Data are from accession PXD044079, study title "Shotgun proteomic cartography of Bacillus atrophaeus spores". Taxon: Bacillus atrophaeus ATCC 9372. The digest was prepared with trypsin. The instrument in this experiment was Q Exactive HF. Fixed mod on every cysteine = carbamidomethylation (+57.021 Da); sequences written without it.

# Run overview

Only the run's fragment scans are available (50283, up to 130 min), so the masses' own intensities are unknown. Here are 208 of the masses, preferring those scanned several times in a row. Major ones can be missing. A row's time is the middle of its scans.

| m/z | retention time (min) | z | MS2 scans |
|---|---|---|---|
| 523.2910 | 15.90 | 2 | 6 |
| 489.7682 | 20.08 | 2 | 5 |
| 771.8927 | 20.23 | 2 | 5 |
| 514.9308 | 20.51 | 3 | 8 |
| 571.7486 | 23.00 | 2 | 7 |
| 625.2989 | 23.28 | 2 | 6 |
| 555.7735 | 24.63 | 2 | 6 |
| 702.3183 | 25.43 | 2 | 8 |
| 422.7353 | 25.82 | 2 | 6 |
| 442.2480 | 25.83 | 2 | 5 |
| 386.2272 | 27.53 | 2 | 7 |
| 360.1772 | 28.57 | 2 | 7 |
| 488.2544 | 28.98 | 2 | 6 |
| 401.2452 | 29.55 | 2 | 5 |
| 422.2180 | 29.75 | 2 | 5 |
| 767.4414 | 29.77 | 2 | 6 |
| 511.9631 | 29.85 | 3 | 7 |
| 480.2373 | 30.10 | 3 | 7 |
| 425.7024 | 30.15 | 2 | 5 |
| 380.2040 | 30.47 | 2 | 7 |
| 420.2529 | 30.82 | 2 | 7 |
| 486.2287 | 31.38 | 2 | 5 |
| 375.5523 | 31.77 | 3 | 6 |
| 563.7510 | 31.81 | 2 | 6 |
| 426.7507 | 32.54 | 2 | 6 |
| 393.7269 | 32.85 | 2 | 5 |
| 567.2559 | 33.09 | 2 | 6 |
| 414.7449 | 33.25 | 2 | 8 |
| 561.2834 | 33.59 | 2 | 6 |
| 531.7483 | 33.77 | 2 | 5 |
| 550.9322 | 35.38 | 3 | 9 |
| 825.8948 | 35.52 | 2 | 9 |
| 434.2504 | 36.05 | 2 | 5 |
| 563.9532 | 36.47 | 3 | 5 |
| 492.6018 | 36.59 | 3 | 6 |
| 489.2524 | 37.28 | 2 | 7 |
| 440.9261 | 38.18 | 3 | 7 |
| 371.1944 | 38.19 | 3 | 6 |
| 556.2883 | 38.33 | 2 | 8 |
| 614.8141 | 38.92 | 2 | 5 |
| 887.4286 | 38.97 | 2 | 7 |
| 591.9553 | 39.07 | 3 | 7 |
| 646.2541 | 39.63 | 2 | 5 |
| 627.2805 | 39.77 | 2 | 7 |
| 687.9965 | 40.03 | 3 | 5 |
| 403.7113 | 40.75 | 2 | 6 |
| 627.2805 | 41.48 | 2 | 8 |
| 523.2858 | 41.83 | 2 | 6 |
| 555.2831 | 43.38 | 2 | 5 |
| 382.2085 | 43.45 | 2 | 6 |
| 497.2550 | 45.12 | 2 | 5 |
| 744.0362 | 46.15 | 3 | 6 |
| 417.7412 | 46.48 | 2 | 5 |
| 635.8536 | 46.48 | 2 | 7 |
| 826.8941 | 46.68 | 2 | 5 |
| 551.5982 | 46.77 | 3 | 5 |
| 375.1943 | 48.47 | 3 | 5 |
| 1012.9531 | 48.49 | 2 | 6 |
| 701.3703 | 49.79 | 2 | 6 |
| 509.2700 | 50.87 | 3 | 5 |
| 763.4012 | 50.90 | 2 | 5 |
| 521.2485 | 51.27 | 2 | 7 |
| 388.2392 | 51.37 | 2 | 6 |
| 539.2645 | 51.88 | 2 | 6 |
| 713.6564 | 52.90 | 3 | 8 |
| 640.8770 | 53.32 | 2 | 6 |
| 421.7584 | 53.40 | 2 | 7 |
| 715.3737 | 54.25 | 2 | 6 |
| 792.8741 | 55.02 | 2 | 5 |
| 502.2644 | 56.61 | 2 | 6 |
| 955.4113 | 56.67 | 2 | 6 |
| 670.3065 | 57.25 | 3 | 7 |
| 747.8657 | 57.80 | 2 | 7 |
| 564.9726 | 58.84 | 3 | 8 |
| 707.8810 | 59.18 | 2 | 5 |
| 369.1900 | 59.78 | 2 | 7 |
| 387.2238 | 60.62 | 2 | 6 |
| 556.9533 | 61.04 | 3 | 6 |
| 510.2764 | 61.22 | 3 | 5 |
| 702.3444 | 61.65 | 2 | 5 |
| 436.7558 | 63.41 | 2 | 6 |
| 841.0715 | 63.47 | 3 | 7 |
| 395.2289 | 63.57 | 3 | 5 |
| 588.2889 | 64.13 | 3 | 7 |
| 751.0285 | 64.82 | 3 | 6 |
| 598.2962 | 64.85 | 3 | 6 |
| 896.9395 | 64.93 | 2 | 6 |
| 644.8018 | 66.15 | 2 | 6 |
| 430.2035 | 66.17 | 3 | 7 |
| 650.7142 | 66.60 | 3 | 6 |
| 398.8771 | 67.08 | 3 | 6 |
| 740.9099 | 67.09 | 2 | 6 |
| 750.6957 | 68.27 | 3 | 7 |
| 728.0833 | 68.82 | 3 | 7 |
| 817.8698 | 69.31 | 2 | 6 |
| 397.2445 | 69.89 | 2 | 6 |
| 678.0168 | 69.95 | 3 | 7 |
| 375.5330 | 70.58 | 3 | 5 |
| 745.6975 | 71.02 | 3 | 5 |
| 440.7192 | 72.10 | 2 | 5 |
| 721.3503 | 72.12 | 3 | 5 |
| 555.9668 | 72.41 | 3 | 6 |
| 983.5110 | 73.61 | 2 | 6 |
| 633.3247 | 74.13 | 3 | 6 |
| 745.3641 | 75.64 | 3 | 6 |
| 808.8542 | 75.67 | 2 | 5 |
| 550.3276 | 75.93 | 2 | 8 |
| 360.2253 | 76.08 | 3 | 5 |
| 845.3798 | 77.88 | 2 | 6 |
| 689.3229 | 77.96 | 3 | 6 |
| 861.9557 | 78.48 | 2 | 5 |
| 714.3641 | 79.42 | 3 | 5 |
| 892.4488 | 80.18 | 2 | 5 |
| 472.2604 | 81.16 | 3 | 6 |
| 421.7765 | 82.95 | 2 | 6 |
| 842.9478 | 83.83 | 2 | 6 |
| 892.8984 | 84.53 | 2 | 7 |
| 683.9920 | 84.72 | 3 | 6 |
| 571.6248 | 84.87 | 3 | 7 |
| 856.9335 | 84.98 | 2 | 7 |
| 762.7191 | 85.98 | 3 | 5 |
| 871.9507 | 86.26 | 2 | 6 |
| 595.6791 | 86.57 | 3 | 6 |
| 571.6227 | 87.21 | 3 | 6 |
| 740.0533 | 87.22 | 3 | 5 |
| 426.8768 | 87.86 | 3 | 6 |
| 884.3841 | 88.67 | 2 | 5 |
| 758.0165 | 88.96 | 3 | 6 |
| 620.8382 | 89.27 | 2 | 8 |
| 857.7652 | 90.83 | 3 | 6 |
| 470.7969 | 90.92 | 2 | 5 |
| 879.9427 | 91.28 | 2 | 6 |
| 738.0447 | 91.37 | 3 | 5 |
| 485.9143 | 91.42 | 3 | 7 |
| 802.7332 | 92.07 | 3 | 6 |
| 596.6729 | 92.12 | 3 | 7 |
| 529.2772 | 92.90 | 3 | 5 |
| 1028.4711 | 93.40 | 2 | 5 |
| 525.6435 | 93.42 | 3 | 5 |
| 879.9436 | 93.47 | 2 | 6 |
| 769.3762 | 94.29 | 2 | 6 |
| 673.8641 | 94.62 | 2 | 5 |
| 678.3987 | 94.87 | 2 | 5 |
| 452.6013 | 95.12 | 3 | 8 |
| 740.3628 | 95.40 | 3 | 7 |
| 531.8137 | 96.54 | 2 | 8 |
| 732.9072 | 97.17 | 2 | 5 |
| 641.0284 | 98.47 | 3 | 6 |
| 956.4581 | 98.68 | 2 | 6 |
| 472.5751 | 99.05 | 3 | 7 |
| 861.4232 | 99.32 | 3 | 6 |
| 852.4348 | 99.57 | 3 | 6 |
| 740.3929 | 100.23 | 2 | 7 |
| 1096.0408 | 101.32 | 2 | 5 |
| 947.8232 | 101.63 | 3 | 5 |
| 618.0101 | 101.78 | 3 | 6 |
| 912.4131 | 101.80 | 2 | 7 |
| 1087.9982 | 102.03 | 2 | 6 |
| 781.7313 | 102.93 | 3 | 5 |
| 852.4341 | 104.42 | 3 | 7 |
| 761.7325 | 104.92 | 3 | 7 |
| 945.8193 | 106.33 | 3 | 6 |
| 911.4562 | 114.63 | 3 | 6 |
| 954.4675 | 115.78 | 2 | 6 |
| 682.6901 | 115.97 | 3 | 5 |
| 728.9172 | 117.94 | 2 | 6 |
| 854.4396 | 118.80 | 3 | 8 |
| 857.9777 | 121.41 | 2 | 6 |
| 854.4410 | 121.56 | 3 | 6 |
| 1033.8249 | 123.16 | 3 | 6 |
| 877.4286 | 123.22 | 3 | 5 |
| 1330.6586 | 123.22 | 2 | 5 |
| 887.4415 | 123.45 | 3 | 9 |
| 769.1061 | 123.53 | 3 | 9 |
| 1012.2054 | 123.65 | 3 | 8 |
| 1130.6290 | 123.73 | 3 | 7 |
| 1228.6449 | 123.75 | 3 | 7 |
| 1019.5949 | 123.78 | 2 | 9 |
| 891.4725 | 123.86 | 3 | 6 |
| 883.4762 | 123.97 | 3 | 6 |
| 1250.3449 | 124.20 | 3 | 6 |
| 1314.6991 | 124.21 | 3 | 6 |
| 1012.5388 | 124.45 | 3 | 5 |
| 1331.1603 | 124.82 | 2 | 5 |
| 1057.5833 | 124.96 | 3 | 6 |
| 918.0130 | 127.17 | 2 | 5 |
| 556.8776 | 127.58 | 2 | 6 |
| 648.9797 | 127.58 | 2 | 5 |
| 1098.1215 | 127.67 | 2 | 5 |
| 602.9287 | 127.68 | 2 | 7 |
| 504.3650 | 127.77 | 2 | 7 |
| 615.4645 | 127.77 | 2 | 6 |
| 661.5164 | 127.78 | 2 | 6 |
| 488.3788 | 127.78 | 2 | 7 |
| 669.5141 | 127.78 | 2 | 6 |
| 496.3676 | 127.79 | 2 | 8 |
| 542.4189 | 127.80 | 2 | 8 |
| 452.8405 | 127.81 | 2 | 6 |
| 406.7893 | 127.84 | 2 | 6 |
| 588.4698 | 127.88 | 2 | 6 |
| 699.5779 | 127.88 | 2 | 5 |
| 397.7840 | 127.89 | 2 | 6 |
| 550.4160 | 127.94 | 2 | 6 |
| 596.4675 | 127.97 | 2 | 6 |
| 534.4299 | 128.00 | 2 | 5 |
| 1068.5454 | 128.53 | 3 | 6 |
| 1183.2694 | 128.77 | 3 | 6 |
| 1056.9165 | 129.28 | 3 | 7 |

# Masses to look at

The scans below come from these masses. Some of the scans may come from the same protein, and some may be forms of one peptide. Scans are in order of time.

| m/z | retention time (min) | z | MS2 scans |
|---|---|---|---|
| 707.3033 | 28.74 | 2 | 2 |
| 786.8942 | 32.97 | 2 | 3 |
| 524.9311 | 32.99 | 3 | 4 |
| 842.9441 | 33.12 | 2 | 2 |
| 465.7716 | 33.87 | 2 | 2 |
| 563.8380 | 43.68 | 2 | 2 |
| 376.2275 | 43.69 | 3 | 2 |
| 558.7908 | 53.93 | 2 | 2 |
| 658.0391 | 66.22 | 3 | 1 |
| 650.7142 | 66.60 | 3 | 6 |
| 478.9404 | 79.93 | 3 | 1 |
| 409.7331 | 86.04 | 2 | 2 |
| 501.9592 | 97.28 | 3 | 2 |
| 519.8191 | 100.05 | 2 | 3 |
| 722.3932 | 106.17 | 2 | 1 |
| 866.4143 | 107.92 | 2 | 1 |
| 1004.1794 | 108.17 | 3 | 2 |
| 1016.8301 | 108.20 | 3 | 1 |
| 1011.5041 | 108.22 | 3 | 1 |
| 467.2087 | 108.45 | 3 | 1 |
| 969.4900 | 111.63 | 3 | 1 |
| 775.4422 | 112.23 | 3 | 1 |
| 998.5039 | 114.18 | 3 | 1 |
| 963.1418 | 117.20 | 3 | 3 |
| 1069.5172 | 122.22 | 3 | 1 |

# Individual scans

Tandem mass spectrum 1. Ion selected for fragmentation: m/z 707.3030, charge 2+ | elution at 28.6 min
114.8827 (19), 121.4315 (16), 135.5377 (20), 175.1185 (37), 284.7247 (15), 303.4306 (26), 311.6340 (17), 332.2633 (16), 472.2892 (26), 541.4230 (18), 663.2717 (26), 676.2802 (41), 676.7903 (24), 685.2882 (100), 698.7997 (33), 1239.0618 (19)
Best candidate: unassigned

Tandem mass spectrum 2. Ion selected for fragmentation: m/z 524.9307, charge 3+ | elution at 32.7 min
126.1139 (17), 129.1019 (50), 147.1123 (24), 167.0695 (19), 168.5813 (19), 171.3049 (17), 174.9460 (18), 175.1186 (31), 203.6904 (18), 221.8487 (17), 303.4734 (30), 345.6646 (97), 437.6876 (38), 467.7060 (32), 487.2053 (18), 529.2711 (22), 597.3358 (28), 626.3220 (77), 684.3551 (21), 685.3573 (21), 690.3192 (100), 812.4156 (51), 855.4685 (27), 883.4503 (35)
Best candidate: TRPIESQAPGVM(ox)DR
Reliability: very likely
Alternative assignments: none
Explained peaks: y1 (175.12); y6^2+ (345.66); y5-64 (529.27); b5 (597.34); y6-64 (626.32); b6 (684.36); y6 (690.32); b7 (812.42); b8 (883.45)

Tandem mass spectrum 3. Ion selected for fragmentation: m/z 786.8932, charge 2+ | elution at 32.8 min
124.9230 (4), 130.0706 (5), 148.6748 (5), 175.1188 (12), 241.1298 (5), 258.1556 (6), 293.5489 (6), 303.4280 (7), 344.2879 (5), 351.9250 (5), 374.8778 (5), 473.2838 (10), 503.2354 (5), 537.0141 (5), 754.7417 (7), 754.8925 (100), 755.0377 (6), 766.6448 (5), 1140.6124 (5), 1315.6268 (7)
Best candidate: TRPIESQAPGVM(ox)DR
Reliability: toss-up
Alternative assignments: none
Explained peaks: y1 (175.12); b2-17 (241.13); b2 (258.16); p-64^2+ (754.89); y12 (1315.63)

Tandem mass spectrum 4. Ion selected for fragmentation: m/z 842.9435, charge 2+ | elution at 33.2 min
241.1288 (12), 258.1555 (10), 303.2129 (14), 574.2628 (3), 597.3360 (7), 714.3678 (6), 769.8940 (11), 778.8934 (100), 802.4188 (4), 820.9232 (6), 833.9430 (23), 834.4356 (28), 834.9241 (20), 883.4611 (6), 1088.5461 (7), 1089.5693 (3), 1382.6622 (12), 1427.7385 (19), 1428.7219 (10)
Against scan 2, the neutral mass is about 112.10 Da heavier. The peaks in common include scan 2's b5 and b8. Shifted by that mass: that scan's y6 to 802.42 (y7 here).
Best candidate: TRPIESQAPGVMDRK
Reliability: very likely
Alternative assignments: none
Explained peaks: b2-17 (241.13); b2 (258.16); y2 (303.21); b5 (597.34); y13^2+ (714.37); b14^2+ (769.89); y7 (802.42); p-18^2+ (833.94); p-17^2+ (834.44); b8 (883.46); y10 (1088.55); b13 (1382.66); y13 (1427.74)

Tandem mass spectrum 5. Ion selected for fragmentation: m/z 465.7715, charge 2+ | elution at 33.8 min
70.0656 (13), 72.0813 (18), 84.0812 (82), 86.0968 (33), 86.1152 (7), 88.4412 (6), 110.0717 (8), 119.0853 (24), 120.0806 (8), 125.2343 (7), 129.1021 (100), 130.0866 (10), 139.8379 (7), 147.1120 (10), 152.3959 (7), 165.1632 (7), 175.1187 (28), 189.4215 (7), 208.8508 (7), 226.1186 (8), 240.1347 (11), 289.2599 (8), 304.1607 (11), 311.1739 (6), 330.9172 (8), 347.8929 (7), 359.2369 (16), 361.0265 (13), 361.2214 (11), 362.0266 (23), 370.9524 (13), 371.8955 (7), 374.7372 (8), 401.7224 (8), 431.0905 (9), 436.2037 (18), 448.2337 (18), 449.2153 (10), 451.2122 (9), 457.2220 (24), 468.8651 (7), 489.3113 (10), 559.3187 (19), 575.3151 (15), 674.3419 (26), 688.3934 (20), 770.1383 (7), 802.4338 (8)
Best candidate: KNITDAIR
Reliability: near certain
Alternative assignments: none
Explained peaks: K-17 immonium (84.08); L/I immonium (86.10); y1 (175.12); b2-17 (226.12); y3 (359.24); y7^2+ (401.72); y5 (575.32); y6 (688.39); y7 (802.43)

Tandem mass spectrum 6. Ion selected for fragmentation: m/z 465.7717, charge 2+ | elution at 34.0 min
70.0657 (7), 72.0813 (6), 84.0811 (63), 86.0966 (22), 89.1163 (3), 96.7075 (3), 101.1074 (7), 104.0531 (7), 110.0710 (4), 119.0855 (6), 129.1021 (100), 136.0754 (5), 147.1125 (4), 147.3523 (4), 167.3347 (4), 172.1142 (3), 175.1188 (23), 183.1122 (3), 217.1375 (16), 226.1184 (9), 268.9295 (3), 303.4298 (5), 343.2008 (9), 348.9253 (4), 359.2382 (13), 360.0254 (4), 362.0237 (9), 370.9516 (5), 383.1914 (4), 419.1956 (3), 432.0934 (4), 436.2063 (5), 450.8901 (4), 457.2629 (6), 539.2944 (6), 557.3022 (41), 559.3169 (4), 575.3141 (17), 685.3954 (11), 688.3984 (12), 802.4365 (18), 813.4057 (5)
Same precursor as scan 5 and at about the same time. Recurring here: that scan's y1, y3, y5, y6 and y7.
Best candidate: KNITDAIR
Reliability: near certain
Alternative assignments: none
Explained peaks: K-17 immonium (84.08); L/I immonium (86.10); a1 (101.11); y1 (175.12); b2-17 (226.12); y3 (359.24); p-17^2+ (457.26); y5-18 (557.30); y5 (575.31); y6 (688.40); y7 (802.44)

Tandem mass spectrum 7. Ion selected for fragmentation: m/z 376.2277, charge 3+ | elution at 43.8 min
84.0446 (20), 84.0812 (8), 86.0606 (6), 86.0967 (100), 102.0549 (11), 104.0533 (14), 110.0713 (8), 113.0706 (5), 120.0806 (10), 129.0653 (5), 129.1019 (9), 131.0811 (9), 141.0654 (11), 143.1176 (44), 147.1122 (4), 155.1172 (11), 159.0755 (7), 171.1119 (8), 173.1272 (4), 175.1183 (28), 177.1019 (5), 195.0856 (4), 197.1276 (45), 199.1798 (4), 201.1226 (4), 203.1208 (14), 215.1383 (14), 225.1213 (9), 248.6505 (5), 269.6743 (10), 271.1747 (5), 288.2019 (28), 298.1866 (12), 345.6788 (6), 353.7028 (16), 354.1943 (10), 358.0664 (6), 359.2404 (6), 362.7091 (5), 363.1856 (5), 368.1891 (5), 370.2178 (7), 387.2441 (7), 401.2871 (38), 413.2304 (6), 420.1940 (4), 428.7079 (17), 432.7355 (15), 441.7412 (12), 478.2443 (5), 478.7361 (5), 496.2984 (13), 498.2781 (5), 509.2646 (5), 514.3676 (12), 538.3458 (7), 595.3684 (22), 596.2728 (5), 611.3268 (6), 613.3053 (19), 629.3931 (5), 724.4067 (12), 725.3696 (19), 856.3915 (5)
Best candidate: RVNQDLIIR
Reliability: near certain
Alternative assignments: none
Explained peaks: Q-17 immonium (84.04); L/I immonium (86.10); b2-17^2+ (120.08); y1 (175.12); b3-17^2+ (177.10); y2-17 (271.17); y2 (288.20); b3 (370.22); y3 (401.29); b4 (498.28); y4 (514.37); b5-17 (596.27); b5 (613.31); y5 (629.39)

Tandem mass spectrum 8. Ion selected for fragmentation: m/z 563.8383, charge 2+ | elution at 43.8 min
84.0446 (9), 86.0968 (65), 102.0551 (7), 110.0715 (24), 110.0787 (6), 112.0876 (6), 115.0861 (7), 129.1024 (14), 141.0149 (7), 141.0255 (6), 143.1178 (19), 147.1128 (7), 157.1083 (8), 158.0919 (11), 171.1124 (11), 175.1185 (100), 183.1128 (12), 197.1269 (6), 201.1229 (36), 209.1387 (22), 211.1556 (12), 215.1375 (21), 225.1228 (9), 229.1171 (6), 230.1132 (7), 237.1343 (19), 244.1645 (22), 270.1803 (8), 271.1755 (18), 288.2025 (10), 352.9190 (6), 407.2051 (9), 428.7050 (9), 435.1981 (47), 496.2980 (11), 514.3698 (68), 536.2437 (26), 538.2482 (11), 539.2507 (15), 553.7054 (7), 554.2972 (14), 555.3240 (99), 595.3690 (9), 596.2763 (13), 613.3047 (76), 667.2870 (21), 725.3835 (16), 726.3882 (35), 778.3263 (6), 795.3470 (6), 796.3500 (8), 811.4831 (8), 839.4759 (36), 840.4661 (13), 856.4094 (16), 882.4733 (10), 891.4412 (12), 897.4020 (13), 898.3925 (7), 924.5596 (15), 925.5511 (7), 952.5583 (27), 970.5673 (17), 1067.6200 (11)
Same neutral mass as scan 7, at another charge and at about the same time. Recurring here: scan 7's b5, y1, y2 and y4.
Best candidate: RVNQDLIIR
Reliability: near certain
Alternative assignments: none
Explained peaks: Q-17 immonium (84.04); L/I immonium (86.10); R-17 immonium (112.09); y1-18 (157.11); y1-17 (158.09); y1 (175.12); y2-17 (271.18); y2 (288.20); y4 (514.37); p-17^2+ (555.32); b5-17 (596.28); b5 (613.30); b6 (726.39); a7 (811.48); b7 (839.48); a8 (924.56); b8 (952.56); y8 (970.57)
Probable co-eluting peptide: EVTQEMMTR, charge 2, m/z 562.76; its peaks: b2 (229.12); y3 (407.21); y4 (538.25); y5 (667.29); y6 (795.35)

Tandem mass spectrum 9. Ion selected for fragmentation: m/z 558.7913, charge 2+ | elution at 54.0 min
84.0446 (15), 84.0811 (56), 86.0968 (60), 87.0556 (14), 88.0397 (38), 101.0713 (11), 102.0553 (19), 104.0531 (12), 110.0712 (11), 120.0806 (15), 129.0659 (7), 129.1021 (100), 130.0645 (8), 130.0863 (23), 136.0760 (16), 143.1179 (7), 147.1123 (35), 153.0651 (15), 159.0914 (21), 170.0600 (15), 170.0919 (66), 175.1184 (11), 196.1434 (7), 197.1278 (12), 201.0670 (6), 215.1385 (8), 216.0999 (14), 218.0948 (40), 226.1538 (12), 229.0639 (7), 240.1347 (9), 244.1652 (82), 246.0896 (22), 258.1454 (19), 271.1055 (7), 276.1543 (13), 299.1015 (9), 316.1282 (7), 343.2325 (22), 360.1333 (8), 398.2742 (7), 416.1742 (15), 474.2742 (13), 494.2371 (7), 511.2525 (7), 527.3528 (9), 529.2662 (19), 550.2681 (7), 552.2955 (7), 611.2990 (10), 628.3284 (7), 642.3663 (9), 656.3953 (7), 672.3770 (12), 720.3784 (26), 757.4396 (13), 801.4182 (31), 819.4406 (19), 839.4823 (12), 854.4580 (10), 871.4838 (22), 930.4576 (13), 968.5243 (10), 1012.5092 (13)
Best candidate: NMNTEAIVPK
Reliability: near certain
Alternative assignments: none
Explained peaks: E-18 immonium (84.04); K-17 immonium (84.08); L/I immonium (86.10); a1 (87.06); E immonium (102.06); M immonium (104.05); y1-18 (129.10); y1-17 (130.09); y1 (147.11); a2 (218.09); y2-18 (226.15); b2-17 (229.06); y2 (244.17); b2 (246.09); y3 (343.23); b3 (360.13); NTEA internal (416.17); y5 (527.35); p-17^2+ (550.27); y6 (656.40); y7 (757.44); y8-17 (854.46); y8 (871.48)

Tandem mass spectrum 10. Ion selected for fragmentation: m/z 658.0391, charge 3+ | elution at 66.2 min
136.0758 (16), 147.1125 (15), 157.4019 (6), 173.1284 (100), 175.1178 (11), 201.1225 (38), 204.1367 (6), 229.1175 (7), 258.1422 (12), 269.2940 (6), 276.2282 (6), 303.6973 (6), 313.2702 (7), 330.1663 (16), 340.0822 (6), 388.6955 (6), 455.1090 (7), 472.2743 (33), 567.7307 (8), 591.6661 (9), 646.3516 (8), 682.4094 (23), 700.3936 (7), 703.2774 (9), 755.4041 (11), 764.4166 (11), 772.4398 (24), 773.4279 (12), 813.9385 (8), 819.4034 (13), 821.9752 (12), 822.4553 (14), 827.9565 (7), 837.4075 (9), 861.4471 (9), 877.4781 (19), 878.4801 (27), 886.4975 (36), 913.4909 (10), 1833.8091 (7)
Best candidate: TVEVLKQDLNKPLPVEK and a sodium ion in place of a proton (+21.982 Da), position not fixed by the fragments
Reliability: toss-up
Alternative assignments: none
Explained peaks: y1 (147.11); a2 (173.13); b2 (201.12); VE internal (229.12); y2-18 (258.14); b3 (330.17); y4 (472.27); y6 (682.41); y13^2+ (772.44); y14^2+ (821.98); y15^2+ (886.50)

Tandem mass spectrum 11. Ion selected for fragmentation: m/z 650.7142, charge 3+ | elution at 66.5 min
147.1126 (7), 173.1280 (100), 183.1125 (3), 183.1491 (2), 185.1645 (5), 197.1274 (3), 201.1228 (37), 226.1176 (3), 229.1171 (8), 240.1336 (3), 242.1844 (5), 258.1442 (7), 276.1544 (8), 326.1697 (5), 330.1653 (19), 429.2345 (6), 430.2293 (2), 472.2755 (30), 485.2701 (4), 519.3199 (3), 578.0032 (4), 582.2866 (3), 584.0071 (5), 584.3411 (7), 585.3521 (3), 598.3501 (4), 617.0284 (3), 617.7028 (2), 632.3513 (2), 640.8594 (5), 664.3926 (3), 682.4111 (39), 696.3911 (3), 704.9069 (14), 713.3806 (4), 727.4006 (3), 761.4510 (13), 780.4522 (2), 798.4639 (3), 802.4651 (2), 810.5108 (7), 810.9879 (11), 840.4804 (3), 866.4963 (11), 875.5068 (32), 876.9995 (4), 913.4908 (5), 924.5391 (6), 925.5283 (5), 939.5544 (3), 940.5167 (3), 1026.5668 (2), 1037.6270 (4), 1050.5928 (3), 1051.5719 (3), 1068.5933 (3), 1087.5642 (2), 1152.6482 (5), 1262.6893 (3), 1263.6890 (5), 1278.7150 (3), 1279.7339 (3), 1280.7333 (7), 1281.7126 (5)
Best candidate: TVEVLKQDLNKPLPVEK
Reliability: near certain
Alternative assignments: none
Explained peaks: y1 (147.11); a2 (173.13); b2-18 (183.11); PV internal (197.13); b2 (201.12); VE internal (229.12); LK internal (242.18); y2-18 (258.14); y2 (276.15); PVE internal (326.17); b3 (330.17); b4 (429.23); y4 (472.28); LKQD internal (485.27); y9^2+ (519.32); y15^3+ (584.01); y15^3+ M+1 (584.34); y5 (585.35); y16^3+ (617.03); y11-17^2+ (632.35); y11^2+ (640.86); y6-18 (664.39); y6 (682.41); y12-17^2+ (696.39); y12^2+ (704.91); y13^2+ (761.45); b7-18 (780.45); b7 (798.46); y14-17^2+ (802.47); y7 (810.51); y14^2+ (810.99); y15-18^2+ (866.50); y15^2+ (875.51); b8 (913.49); y8 (924.54); b9 (1026.57); y9 (1037.63); y10 (1152.65); y11-18 (1262.69); y11-17 (1263.69); y11 (1280.73)

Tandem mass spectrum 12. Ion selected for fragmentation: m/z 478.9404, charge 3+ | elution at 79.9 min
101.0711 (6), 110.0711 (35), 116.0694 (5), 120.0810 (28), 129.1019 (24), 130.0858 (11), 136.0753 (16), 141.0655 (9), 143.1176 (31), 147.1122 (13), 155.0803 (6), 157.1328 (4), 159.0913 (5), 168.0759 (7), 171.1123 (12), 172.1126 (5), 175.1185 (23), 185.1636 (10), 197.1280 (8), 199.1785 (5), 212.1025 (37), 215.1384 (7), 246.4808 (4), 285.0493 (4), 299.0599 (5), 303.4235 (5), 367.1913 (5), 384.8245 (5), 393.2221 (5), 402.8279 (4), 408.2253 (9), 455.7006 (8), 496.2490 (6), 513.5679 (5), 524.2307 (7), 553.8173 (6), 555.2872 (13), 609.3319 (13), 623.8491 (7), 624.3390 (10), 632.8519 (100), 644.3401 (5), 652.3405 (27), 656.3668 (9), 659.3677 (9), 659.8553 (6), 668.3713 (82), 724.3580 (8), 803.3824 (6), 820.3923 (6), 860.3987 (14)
Best candidate: VAGTLRLDLASYR
Reliability: near certain
Alternative assignments: none
Explained peaks: Y immonium (136.08); a2 (143.12); b2 (171.11); y1 (175.12); TL-18 internal (197.13); TL internal (215.14); y4 (496.25); y9^2+ (553.82); y5 (609.33); y11-18^2+ (623.85); y11-17^2+ (624.34); y11^2+ (632.85); y12-18^2+ (659.37); y12-17^2+ (659.86); y12^2+ (668.37); y6 (724.36)

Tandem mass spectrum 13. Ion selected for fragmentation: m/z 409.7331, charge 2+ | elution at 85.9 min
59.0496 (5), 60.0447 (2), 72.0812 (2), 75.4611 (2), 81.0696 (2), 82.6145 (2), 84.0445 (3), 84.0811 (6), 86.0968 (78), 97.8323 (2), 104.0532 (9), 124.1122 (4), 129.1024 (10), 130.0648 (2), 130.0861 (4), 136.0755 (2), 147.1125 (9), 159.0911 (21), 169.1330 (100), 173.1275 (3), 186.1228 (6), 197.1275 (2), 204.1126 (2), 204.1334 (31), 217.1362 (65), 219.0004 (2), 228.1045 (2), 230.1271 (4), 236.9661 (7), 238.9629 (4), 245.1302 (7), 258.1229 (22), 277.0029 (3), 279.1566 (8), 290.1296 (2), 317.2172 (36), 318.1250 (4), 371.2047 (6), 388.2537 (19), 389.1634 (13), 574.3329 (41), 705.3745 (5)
Best candidate: LMWALGK
Reliability: near certain
Alternative assignments: none
Explained peaks: K-17 immonium (84.08); L/I immonium (86.10); M immonium (104.05); y1-18 (129.10); y1-17 (130.09); y1 (147.11); W immonium (159.09); y2-18 (186.12); y2 (204.13); a2 (217.14); WA-28 internal (230.13); b2 (245.13); WA internal (258.12); y5-17^2+ (279.16); MW-28 internal (290.13); y3 (317.22); MW internal (318.13); WAL internal (371.20); y4 (388.25); MWA internal (389.16); y5 (574.33); y6 (705.37)

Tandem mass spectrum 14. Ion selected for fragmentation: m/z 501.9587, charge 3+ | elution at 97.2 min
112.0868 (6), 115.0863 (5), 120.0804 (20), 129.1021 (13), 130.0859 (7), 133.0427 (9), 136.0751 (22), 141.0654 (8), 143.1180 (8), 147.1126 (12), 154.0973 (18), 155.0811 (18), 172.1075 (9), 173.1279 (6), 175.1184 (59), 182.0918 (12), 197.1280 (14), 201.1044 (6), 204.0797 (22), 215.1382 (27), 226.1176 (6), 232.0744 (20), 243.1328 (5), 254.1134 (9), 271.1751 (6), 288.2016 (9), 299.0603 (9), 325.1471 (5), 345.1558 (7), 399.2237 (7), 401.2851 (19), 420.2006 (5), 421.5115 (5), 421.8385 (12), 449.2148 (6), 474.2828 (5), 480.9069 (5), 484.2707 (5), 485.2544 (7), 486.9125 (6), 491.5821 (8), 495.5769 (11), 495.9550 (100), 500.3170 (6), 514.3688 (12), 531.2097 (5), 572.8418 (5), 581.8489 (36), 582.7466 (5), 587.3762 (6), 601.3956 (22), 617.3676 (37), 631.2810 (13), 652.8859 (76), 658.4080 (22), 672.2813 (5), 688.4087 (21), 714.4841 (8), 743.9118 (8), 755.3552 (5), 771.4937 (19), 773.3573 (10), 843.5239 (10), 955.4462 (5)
Best candidate: QAAAYRELSLLLR
Reliability: near certain
Alternative assignments: none
Explained peaks: R-17 immonium (112.09); Y immonium (136.08); a2 (172.11); y1 (175.12); b2-18 (182.09); EL-28 internal (215.14); EL internal (243.13); b3-17 (254.11); y2-17 (271.18); y2 (288.20); b4-17 (325.15); y3 (401.29); YRE internal (449.21); p-18^3+ (495.96); y8^2+ (500.32); y4 (514.37); y9-18^2+ (572.84); y9^2+ (581.85); y5 (601.40); y10^2+ (617.37); y11^2+ (652.89); y12^2+ (688.41); y6 (714.48); b7-17 (773.36); y7 (843.52)

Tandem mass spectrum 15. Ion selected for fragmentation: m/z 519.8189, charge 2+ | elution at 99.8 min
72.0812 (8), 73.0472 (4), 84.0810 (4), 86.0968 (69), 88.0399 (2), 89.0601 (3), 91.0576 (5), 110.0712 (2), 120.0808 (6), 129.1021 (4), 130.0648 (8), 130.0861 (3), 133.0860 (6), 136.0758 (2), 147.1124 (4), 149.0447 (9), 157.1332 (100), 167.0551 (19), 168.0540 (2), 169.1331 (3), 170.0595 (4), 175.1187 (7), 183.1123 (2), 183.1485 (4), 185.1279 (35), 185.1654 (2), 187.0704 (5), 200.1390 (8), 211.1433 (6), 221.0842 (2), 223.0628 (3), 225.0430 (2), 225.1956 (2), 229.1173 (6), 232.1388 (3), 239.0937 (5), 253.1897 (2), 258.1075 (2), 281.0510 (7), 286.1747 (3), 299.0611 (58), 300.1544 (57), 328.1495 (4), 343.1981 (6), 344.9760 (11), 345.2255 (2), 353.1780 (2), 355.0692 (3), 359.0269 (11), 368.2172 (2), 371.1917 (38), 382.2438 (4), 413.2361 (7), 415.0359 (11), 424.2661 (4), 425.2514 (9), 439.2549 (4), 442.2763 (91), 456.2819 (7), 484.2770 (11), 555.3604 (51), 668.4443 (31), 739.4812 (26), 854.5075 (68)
Best candidate: AIDALIPIGR
Reliability: near certain
Alternative assignments: none
Explained peaks: L/I immonium (86.10); D immonium (88.04); a2 (157.13); y1 (175.12); IP-28 internal (183.15); b2 (185.13); DA internal (187.07); IP internal (211.14); ID internal (229.12); y2 (232.14); b3 (300.15); a4 (343.20); y3 (345.23); b4-18 (353.18); b4 (371.19); IDAL internal (413.24); y4-18 (424.27); y4-17 (425.25); y4 (442.28); a5 (456.28); b5 (484.28); y5 (555.36); y6 (668.44); y7 (739.48); y8 (854.51)

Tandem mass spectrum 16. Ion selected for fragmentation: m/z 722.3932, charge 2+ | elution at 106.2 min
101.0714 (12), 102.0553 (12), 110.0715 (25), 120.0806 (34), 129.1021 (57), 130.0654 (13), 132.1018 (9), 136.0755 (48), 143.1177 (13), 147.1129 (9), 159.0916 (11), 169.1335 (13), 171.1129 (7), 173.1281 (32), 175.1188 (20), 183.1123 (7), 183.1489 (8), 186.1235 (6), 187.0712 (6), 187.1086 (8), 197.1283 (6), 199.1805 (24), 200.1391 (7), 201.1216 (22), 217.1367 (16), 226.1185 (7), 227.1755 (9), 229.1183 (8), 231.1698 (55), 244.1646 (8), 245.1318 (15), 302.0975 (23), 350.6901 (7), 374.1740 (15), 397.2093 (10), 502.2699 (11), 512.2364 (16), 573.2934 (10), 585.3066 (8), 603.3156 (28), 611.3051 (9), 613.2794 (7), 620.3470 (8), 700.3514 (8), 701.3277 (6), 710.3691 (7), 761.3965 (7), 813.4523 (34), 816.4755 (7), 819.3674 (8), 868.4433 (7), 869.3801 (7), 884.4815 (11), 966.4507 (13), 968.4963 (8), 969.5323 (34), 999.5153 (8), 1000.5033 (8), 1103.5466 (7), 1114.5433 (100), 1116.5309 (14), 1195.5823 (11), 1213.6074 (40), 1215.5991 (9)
Best candidate: KIMETPIADDVVL
Reliability: near certain
Alternative assignments: none
Explained peaks: E immonium (102.06); y1 (132.10); y2 (231.17); ADD internal (302.10); b6^2+ (350.69); IME internal (374.17); PIAD internal (397.21); b4 (502.27); PIADD internal (512.24); b5-18 (585.31); b5 (603.32); PIADDV internal (611.31); b7 (813.45); b8 (884.48); b9 (999.52); b10 (1114.54); b11 (1213.61)

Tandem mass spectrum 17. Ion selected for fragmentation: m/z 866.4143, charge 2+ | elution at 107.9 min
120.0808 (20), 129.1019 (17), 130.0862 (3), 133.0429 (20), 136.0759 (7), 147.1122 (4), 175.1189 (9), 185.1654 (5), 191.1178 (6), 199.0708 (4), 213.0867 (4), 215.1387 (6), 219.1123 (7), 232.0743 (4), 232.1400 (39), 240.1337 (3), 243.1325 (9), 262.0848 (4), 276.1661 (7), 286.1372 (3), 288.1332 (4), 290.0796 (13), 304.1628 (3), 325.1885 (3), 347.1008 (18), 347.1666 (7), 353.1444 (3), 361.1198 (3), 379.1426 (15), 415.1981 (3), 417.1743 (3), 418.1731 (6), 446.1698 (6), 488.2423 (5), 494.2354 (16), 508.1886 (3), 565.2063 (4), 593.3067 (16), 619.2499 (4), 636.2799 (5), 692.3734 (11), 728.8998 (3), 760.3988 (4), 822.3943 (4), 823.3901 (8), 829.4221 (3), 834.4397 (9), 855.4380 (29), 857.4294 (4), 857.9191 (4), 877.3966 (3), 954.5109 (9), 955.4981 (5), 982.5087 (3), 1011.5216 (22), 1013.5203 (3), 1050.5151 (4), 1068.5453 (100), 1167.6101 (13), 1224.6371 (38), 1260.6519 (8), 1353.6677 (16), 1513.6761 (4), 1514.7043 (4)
Best candidate: FACEGVGGVYVVFDGR
Reliability: near certain
Alternative assignments: none
Explained peaks: F immonium (120.08); C(cam) immonium (133.04); Y immonium (136.08); y1 (175.12); a2 (191.12); b2 (219.11); AC internal (232.07); y2 (232.14); CE-28 internal (262.08); EGV internal (286.14); CE internal (290.08); CEG internal (347.10); y3 (347.17); ACE internal (361.12); b3 (379.14); CEGV internal (446.17); y4 (494.24); b4 (508.19); b5 (565.21); y5 (593.31); y6 (692.37); y7 (855.44); b9 (877.40); y8 (954.51); y9 (1011.52); y10 (1068.55); y11 (1167.61); y12 (1224.64); y13 (1353.67)

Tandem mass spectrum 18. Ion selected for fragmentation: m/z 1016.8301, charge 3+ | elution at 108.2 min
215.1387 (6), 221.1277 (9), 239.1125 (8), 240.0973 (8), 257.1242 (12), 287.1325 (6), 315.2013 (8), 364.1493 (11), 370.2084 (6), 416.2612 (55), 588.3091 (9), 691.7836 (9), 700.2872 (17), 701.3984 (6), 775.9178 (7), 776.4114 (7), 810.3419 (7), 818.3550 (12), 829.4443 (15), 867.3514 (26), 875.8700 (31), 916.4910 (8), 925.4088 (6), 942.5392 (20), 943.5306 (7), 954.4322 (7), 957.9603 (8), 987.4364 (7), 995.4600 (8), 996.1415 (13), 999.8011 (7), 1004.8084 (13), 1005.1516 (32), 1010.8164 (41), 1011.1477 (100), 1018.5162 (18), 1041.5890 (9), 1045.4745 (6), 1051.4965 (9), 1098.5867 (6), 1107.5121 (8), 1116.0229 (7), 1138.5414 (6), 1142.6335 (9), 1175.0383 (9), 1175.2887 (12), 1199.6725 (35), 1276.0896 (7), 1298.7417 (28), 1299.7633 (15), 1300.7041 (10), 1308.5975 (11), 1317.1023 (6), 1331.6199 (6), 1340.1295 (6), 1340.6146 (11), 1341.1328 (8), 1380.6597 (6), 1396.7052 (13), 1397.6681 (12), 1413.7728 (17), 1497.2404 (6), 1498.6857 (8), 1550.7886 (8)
Best candidate: QQIQNYQSEIEVHDVGTVIQIGDGIAR plus a potassium ion in place of a proton (+37.956 Da), site not determined
Reliability: very likely
Alternative assignments: none
Explained peaks: b2-18 (239.11); b2-17 (240.10); b2 (257.12); b3 (370.21); y4 (416.26); y6 (588.31); y7 (701.40); y15^2+ (775.92); b13^2+ (818.36); y8 (829.44); b14-17^2+ (867.35); b14^2+ (875.87); b15^2+ (925.41); y9 (942.54); p-18^3+ (1010.82); p-17^3+ (1011.15); y10 (1041.59); b18-17^2+ (1045.47); y11 (1142.63); y12 (1199.67); y23^2+ (1276.09); y13 (1298.74); b23-17^2+ (1308.60); b23^2+ (1317.10); y24-17^2+ (1331.62); y24^2+ (1340.13); y25^2+ (1396.71); y14 (1413.77); b12 (1498.69)

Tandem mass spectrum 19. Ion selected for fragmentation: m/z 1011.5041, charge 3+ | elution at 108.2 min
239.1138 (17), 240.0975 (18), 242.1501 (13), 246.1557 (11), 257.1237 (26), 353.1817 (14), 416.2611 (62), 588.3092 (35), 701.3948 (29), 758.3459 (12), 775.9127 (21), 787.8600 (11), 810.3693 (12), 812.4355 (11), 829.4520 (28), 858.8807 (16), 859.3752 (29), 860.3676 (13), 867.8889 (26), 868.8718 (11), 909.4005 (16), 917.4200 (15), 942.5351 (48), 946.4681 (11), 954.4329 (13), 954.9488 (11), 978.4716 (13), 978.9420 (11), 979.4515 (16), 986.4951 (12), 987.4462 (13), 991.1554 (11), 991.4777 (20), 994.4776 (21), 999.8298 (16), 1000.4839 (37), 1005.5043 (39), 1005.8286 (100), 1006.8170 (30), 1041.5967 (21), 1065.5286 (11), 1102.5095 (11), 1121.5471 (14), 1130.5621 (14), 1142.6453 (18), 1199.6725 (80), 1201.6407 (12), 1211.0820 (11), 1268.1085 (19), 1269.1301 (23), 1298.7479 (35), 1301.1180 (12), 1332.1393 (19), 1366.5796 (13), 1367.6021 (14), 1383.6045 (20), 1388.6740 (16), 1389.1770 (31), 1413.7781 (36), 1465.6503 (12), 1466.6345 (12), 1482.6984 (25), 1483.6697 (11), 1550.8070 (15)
Relative to scan 18, the neutral mass is about 15.98 Da lighter. Shared peaks include scan 18's y8, y9, y10, y11, y12, y13, y14 and y15^2+. Moved by the same mass, divided by the ion's charge: scan 18's b12 to 1482.70, b13^2+ to 810.37, b14^2+ to 867.89, b15^2+ to 917.42, y23^2+ to 1268.11.
Best candidate: QQIQNYQSEIEVHDVGTVIQIGDGIAR and a sodium ion in place of a proton (+21.982 Da), position not fixed by the fragments
Reliability: very likely
Alternative assignments: none
Explained peaks: b2-18 (239.11); b2-17 (240.10); QI internal (242.15); y2 (246.16); b2 (257.12); b3-17 (353.18); y4 (416.26); y6 (588.31); y7 (701.39); b6-17 (758.35); y15^2+ (775.91); b13^2+ (810.37); y8-17 (812.44); y8 (829.45); b14-18^2+ (858.88); b14-17^2+ (859.38); b14^2+ (867.89); b15^2+ (917.42); y9 (942.54); b17-18^2+ (987.45); p-18^3+ (1005.50); p-17^3+ (1005.83); y10 (1041.60); y20^2+ (1065.53); y11 (1142.65); y12 (1199.67); y22^2+ (1211.08); y23^2+ (1268.11); y13 (1298.75); y24^2+ (1332.14); b11-17 (1366.58); b11 (1383.60); y25^2+ (1388.67); y25^2+ M+1 (1389.18); y14 (1413.78); b12-17 (1465.65); b12 (1482.70); y15 (1550.81)

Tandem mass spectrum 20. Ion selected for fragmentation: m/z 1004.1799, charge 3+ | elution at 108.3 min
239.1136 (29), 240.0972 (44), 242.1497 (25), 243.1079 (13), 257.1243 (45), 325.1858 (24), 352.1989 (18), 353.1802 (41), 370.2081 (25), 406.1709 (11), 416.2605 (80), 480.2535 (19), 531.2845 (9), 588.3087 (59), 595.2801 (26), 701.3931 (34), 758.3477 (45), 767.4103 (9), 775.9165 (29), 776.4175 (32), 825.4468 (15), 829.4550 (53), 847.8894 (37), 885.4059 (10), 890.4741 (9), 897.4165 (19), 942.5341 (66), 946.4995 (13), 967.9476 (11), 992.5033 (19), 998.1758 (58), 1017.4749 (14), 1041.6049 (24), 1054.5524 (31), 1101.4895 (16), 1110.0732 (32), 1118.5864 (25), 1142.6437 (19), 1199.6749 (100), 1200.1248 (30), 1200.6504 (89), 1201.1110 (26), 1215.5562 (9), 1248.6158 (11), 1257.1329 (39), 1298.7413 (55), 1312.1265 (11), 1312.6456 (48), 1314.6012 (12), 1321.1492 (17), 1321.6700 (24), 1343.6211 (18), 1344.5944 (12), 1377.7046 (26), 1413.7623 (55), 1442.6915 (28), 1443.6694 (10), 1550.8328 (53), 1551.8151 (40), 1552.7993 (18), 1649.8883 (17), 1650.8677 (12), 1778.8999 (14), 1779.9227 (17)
Relative to scan 19, the neutral mass is about 21.97 Da lighter. The peaks in common include that scan's y9, y10, y11, y12, y13, y14, y15 and y15^2+. Moved by the same mass, divided by the ion's charge: scan 19's y20^2+ to 1054.55, y23^2+ to 1257.13, y24^2+ to 1321.15, y25^2+ to 1377.70.
Best candidate: QQIQNYQSEIEVHDVGTVIQIGDGIAR
Reliability: near certain
Alternative assignments: none
Explained peaks: b2-18 (239.11); b2-17 (240.10); QI internal (242.15); QN internal (243.11); b2 (257.12); b3-18 (352.20); b3-17 (353.18); b3 (370.21); QNY internal (406.17); y4 (416.26); b4-18 (480.25); y5 (531.28); y6 (588.31); b5-17 (595.28); y7 (701.39); b6-17 (758.35); y15-17^2+ (767.41); y15^2+ (775.92); y15^2+ M+1 (776.42); y16^2+ (825.45); y8 (829.46); b14-18^2+ (847.89); b15-18^2+ (897.42); y9 (942.53); p-18^3+ (998.18); y10 (1041.60); y20^2+ (1054.55); b9-18 (1101.49); y21-17^2+ (1110.07); y21^2+ (1118.59); y11 (1142.64); y12 (1199.67); y22^2+ (1200.12); b10-17 (1215.56); y23-17^2+ (1248.62); y23^2+ (1257.13); y13 (1298.74); y24-17^2+ (1312.65); y24^2+ (1321.15); b11-18 (1343.62); b11-17 (1344.59); y25^2+ (1377.70); y14 (1413.76); b12-18 (1442.69); b12-17 (1443.67); y15 (1550.83); y16 (1649.89)

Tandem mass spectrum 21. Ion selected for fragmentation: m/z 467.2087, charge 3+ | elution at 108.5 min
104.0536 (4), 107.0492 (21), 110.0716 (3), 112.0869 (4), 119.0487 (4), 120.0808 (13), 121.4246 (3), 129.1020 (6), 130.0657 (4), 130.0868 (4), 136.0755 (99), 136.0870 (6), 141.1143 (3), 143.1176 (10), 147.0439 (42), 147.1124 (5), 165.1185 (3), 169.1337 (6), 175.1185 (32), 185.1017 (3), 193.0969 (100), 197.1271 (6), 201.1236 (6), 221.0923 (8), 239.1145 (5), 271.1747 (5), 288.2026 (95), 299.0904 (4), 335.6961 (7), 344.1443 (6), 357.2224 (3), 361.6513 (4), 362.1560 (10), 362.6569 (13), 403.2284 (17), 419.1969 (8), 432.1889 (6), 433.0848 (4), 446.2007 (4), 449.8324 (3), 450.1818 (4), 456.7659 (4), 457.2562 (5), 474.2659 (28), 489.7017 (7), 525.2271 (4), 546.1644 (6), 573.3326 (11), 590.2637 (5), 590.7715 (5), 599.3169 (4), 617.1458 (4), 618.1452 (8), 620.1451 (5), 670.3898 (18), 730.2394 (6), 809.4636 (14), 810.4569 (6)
Best candidate: GYLDDIPVADIR with an iron(III) ion in place of three protons (+52.911 Da) (unlocalised)
Reliability: very likely
Alternative assignments: none
Explained peaks: R-17 immonium (112.09); Y immonium (136.08); PV-28 internal (169.13); y1 (175.12); a2 (193.10); PV internal (197.13); b2 (221.09); y2-17 (271.17); y2 (288.20); y6^2+ (335.70); y3 (403.23); y4 (474.27); y5 (573.33); y10^2+ (590.26); b5 (617.15); y6 (670.39)

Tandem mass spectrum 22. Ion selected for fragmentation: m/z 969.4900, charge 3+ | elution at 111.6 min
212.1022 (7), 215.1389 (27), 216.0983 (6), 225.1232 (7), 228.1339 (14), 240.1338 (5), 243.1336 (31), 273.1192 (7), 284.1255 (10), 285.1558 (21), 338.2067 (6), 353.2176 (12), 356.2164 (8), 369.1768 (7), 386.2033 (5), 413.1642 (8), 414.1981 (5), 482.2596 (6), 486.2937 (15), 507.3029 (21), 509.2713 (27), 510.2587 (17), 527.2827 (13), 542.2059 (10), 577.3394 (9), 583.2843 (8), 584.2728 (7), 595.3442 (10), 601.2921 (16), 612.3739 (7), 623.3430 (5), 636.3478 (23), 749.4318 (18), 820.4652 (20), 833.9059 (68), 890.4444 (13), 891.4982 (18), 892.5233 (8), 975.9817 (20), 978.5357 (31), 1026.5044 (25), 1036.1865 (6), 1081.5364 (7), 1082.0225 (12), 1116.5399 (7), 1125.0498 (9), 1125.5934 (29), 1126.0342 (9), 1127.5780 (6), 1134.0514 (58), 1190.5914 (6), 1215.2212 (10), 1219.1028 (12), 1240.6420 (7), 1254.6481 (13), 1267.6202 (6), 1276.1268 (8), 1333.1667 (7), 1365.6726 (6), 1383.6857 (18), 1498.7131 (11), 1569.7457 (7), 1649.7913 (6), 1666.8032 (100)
Best candidate: ELLNGISQTGNLPADEEFSAAIEGFKR
Reliability: near certain
Alternative assignments: none
Explained peaks: a2 (215.14); SQ internal (216.10); b2-18 (225.12); LN internal (228.13); b2 (243.13); TGN internal (273.12); PAD internal (284.13); LNG internal (285.16); b3-18 (338.21); b3 (356.22); GISQ internal (386.20); PADE internal (413.16); y4 (507.30); b5-18 (509.27); b5-17 (510.26); b5 (527.28); PADEE internal (542.21); b6-17 (623.34); y5 (636.35); y6 (749.43); y7 (820.47); y15^2+ (833.91); y16^2+ (890.44); y8 (891.50); y18^2+ (975.98); y9 (978.54); y19^2+ (1026.50); y20-18^2+ (1081.54); y20-17^2+ (1082.02); y21-18^2+ (1125.05); y10 (1125.59); b11 (1127.58); y21^2+ (1134.05); y22^2+ (1190.59); y23^2+ (1219.10); b12 (1240.64); y11 (1254.65); y24-17^2+ (1267.62); y24^2+ (1276.13); y12-18 (1365.67); y12 (1383.69); y13 (1498.71); y14 (1569.75); y15-17 (1649.79); y15 (1666.80)

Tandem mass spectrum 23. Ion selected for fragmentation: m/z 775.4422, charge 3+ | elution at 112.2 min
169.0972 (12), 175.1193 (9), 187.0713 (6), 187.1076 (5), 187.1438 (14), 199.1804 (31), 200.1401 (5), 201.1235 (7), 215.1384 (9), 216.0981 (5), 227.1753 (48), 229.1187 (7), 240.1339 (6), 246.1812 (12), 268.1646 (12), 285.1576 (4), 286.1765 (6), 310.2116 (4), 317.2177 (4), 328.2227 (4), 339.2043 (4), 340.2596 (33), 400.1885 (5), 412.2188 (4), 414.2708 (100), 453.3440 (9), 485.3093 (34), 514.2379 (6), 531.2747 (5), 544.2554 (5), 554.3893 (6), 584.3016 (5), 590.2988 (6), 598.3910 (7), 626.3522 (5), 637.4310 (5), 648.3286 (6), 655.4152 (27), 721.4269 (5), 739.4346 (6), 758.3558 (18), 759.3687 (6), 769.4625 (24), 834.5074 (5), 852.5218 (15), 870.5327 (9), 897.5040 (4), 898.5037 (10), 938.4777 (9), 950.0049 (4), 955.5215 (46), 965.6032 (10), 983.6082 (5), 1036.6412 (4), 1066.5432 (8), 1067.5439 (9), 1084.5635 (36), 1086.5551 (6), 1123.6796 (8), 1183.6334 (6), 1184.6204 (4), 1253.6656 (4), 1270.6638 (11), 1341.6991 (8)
Best candidate: LLLLTTGGTIASVEGENGLAPAVK
Reliability: near certain
Alternative assignments: none
Explained peaks: AP internal (169.10); EG internal (187.07); SV internal (187.11); LT-28 internal (187.14); a2 (199.18); VE-28 internal (201.12); LT internal (215.14); TGG internal (216.10); b2 (227.18); VE internal (229.12); APA internal (240.13); y2 (246.18); PAV internal (268.16); NGL internal (285.16); TIA internal (286.18); LLT-18 internal (310.21); y3 (317.22); LLT internal (328.22); GLAP internal (339.20); b3 (340.26); y4 (414.27); b4 (453.34); y5 (485.31); b5 (554.39); y6 (598.39); b6-18 (637.43); y7 (655.42); y8 (769.46); b9-18 (852.52); b9 (870.53); y9 (898.50); y10 (955.52); b10-18 (965.60); b10 (983.61); b11-18 (1036.64); y11-18 (1066.54); y11-17 (1067.54); y11 (1084.56); b12-18 (1123.68); y12 (1183.63); y13 (1270.66); y14 (1341.70)

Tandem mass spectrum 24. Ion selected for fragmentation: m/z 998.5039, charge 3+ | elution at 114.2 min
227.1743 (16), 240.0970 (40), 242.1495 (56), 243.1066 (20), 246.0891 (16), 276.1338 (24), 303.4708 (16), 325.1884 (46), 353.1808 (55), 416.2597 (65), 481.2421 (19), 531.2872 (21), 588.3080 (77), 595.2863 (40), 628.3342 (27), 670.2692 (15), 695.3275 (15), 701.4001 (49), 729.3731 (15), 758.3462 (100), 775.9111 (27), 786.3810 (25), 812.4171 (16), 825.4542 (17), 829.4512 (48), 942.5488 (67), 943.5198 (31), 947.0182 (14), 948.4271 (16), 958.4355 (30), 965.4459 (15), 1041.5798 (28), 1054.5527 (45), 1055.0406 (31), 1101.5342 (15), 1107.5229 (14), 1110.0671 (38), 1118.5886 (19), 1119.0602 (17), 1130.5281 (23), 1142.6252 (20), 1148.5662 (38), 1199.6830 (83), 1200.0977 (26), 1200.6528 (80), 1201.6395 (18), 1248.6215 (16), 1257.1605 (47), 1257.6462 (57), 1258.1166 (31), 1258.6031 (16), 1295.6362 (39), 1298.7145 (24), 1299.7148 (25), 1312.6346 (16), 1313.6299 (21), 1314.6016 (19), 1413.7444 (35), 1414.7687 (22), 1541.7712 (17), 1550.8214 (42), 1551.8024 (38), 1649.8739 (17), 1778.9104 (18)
Against scan 20, the neutral mass is about 17.03 Da lighter. Shared peaks include scan 20's y12, y14, y15, y15^2+, y16, y16^2+, y20^2+ and y21^2+. Shifted by that mass: that scan's b2 to 240.10, b3 to 353.18.
Best candidate: (pyro)-QQIQNYQSEIEVHDVGTVIQIGDGIAR
Reliability: near certain
Alternative assignments: none
Explained peaks: b2 (240.10); QI internal (242.15); QN internal (243.11); a3 (325.19); b3 (353.18); y4 (416.26); b4 (481.24); y5 (531.29); y6 (588.31); b5 (595.29); y7 (701.40); b6 (758.35); y15^2+ (775.91); y8-17 (812.42); y16^2+ (825.45); y8 (829.45); y9 (942.55); y20^2+ (1054.55); y21-17^2+ (1110.07); y21^2+ (1118.59); y12 (1199.68); y22^2+ (1200.10); y23-17^2+ (1248.62); y24-17^2+ (1312.63); y14 (1413.74); y15 (1550.82); y16 (1649.87); y17 (1778.91)

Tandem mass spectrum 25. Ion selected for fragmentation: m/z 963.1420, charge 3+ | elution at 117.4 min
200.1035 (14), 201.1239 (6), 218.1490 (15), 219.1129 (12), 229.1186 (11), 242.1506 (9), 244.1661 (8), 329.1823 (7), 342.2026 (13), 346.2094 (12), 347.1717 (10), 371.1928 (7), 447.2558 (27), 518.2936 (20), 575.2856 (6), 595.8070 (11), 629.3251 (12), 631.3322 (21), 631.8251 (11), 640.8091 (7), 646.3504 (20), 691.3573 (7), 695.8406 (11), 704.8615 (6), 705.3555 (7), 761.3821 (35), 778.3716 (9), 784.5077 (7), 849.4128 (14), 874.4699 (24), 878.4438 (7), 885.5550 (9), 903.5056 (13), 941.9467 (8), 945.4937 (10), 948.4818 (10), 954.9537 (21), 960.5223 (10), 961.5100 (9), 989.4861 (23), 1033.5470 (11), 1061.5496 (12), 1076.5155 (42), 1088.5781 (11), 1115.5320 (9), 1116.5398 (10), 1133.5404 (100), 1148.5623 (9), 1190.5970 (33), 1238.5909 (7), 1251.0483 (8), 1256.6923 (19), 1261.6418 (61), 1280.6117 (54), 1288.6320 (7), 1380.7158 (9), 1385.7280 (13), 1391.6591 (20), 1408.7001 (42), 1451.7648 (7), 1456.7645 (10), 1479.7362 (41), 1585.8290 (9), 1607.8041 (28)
Best candidate: LDLASYRELEAFAQFGSDLDQATQAK
Reliability: near certain
Alternative assignments: none
Explained peaks: AQ internal (200.10); a2 (201.12); y2 (218.15); AF internal (219.11); b2 (229.12); y3-17 (329.18); b3 (342.20); y3 (346.21); FAQ internal (347.17); y4 (447.26); y5 (518.29); b10^2+ (595.81); y6-17 (629.33); b11^2+ (631.33); y12^2+ (640.81); y6 (646.35); b12-18^2+ (695.84); b12^2+ (704.86); y7 (761.38); y16^2+ (849.41); y8 (874.47); b8 (948.48); y9 (989.49); b9 (1061.55); y10 (1076.52); y11-18 (1115.53); y11-18 M+1 (1116.54); y11 (1133.54); b10 (1190.60); b11 (1261.64); y12 (1280.61); a12 (1380.72); b12-17 (1391.66); b12 (1408.70); b13 (1479.74); b14 (1607.80)

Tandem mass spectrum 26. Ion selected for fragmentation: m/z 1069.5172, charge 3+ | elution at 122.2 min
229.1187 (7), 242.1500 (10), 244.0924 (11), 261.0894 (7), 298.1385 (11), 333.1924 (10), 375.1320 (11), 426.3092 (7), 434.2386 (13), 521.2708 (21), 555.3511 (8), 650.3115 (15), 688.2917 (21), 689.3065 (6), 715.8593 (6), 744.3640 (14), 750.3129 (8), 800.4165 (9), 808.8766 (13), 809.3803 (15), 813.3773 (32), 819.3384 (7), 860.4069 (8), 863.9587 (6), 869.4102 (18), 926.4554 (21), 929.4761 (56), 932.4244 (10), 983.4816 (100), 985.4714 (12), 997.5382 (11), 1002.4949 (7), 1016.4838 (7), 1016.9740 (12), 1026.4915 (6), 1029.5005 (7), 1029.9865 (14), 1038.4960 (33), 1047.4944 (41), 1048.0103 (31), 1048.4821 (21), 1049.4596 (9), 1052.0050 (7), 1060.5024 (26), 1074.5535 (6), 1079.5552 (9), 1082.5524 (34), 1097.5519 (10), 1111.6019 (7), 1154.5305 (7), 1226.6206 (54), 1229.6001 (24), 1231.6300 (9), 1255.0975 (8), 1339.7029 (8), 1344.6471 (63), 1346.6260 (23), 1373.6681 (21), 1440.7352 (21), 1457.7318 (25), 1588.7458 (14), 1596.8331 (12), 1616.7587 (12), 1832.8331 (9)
Best candidate: unidentified

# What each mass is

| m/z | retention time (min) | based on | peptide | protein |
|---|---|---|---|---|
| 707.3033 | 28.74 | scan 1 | unassigned | - |
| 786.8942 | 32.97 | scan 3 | TRPIESQAPGVM(ox)DR (uncertain) | atpA, if the peptide is right |
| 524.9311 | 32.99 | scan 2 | TRPIESQAPGVM(ox)DR | atpA |
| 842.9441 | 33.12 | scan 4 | TRPIESQAPGVMDRK | atpA |
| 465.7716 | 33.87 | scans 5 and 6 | KNITDAIR | asparaginase (A0ABM5LYI0) |
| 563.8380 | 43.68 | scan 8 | RVNQDLIIR | asparaginase (A0ABM5LYI0) |
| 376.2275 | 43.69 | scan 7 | RVNQDLIIR | asparaginase (A0ABM5LYI0) |
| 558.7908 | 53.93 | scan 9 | NMNTEAIVPK | asparaginase (A0ABM5LYI0) |
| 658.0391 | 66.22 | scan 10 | TVEVLKQDLNKPLPVEK with a sodium ion in place of a proton (+21.982 Da) (unlocalised) (only a guess) | atpA, if the peptide is right |
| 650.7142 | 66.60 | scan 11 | TVEVLKQDLNKPLPVEK | atpA |
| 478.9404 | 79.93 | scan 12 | VAGTLRLDLASYR | atpA |
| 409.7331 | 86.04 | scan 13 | LMWALGK | asparaginase (A0ABM5LYI0) |
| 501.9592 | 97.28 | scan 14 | QAAAYRELSLLLR | atpA |
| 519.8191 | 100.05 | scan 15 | AIDALIPIGR | atpA |
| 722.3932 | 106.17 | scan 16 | KIMETPIADDVVL | asparaginase (A0ABM5LYI0) |
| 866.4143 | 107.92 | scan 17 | FACEGVGGVYVVFDGR | asparaginase (A0ABM5LYI0) |
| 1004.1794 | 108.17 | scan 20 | QQIQNYQSEIEVHDVGTVIQIGDGIAR | atpA |
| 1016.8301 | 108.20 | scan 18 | QQIQNYQSEIEVHDVGTVIQIGDGIAR and a potassium ion in place of a proton (+37.956 Da), position not fixed by the fragments | atpA |
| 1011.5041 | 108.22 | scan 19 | QQIQNYQSEIEVHDVGTVIQIGDGIAR and a sodium ion in place of a proton (+21.982 Da), position not fixed by the fragments | atpA |
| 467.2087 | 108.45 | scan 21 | GYLDDIPVADIR plus an iron(III) ion in place of three protons (+52.911 Da), site not determined | atpA |
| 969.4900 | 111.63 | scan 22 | ELLNGISQTGNLPADEEFSAAIEGFKR | atpA |
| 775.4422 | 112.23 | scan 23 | LLLLTTGGTIASVEGENGLAPAVK | asparaginase (A0ABM5LYI0) |
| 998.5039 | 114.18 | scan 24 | (pyro)-QQIQNYQSEIEVHDVGTVIQIGDGIAR | atpA |
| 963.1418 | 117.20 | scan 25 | LDLASYRELEAFAQFGSDLDQATQAK | atpA |
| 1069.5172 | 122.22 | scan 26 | unassigned | - |

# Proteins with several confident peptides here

- Scans 2, 4, 11, 12, 14, 15, 18, 19, 20, 21, 22, 24 and 25: 10 peptides of ATP synthase subunit alpha (atpA, A0ABM5M297). These scans cover residues 14-40, 126-140, 152-161, 266-278, 378-409, 416-432, 443-454 and 470-496 of its 502 residues. Scans 3 and 10 may belong here too.
- Scans 5, 6, 7, 8, 9, 13, 16, 17 and 23: 7 peptides of asparaginase (BATR1942_10075, A0ABM5LYI0). These scans cover residues 4-27, 124-147, 280-288, 291-307 and 316-328 of its 328 residues.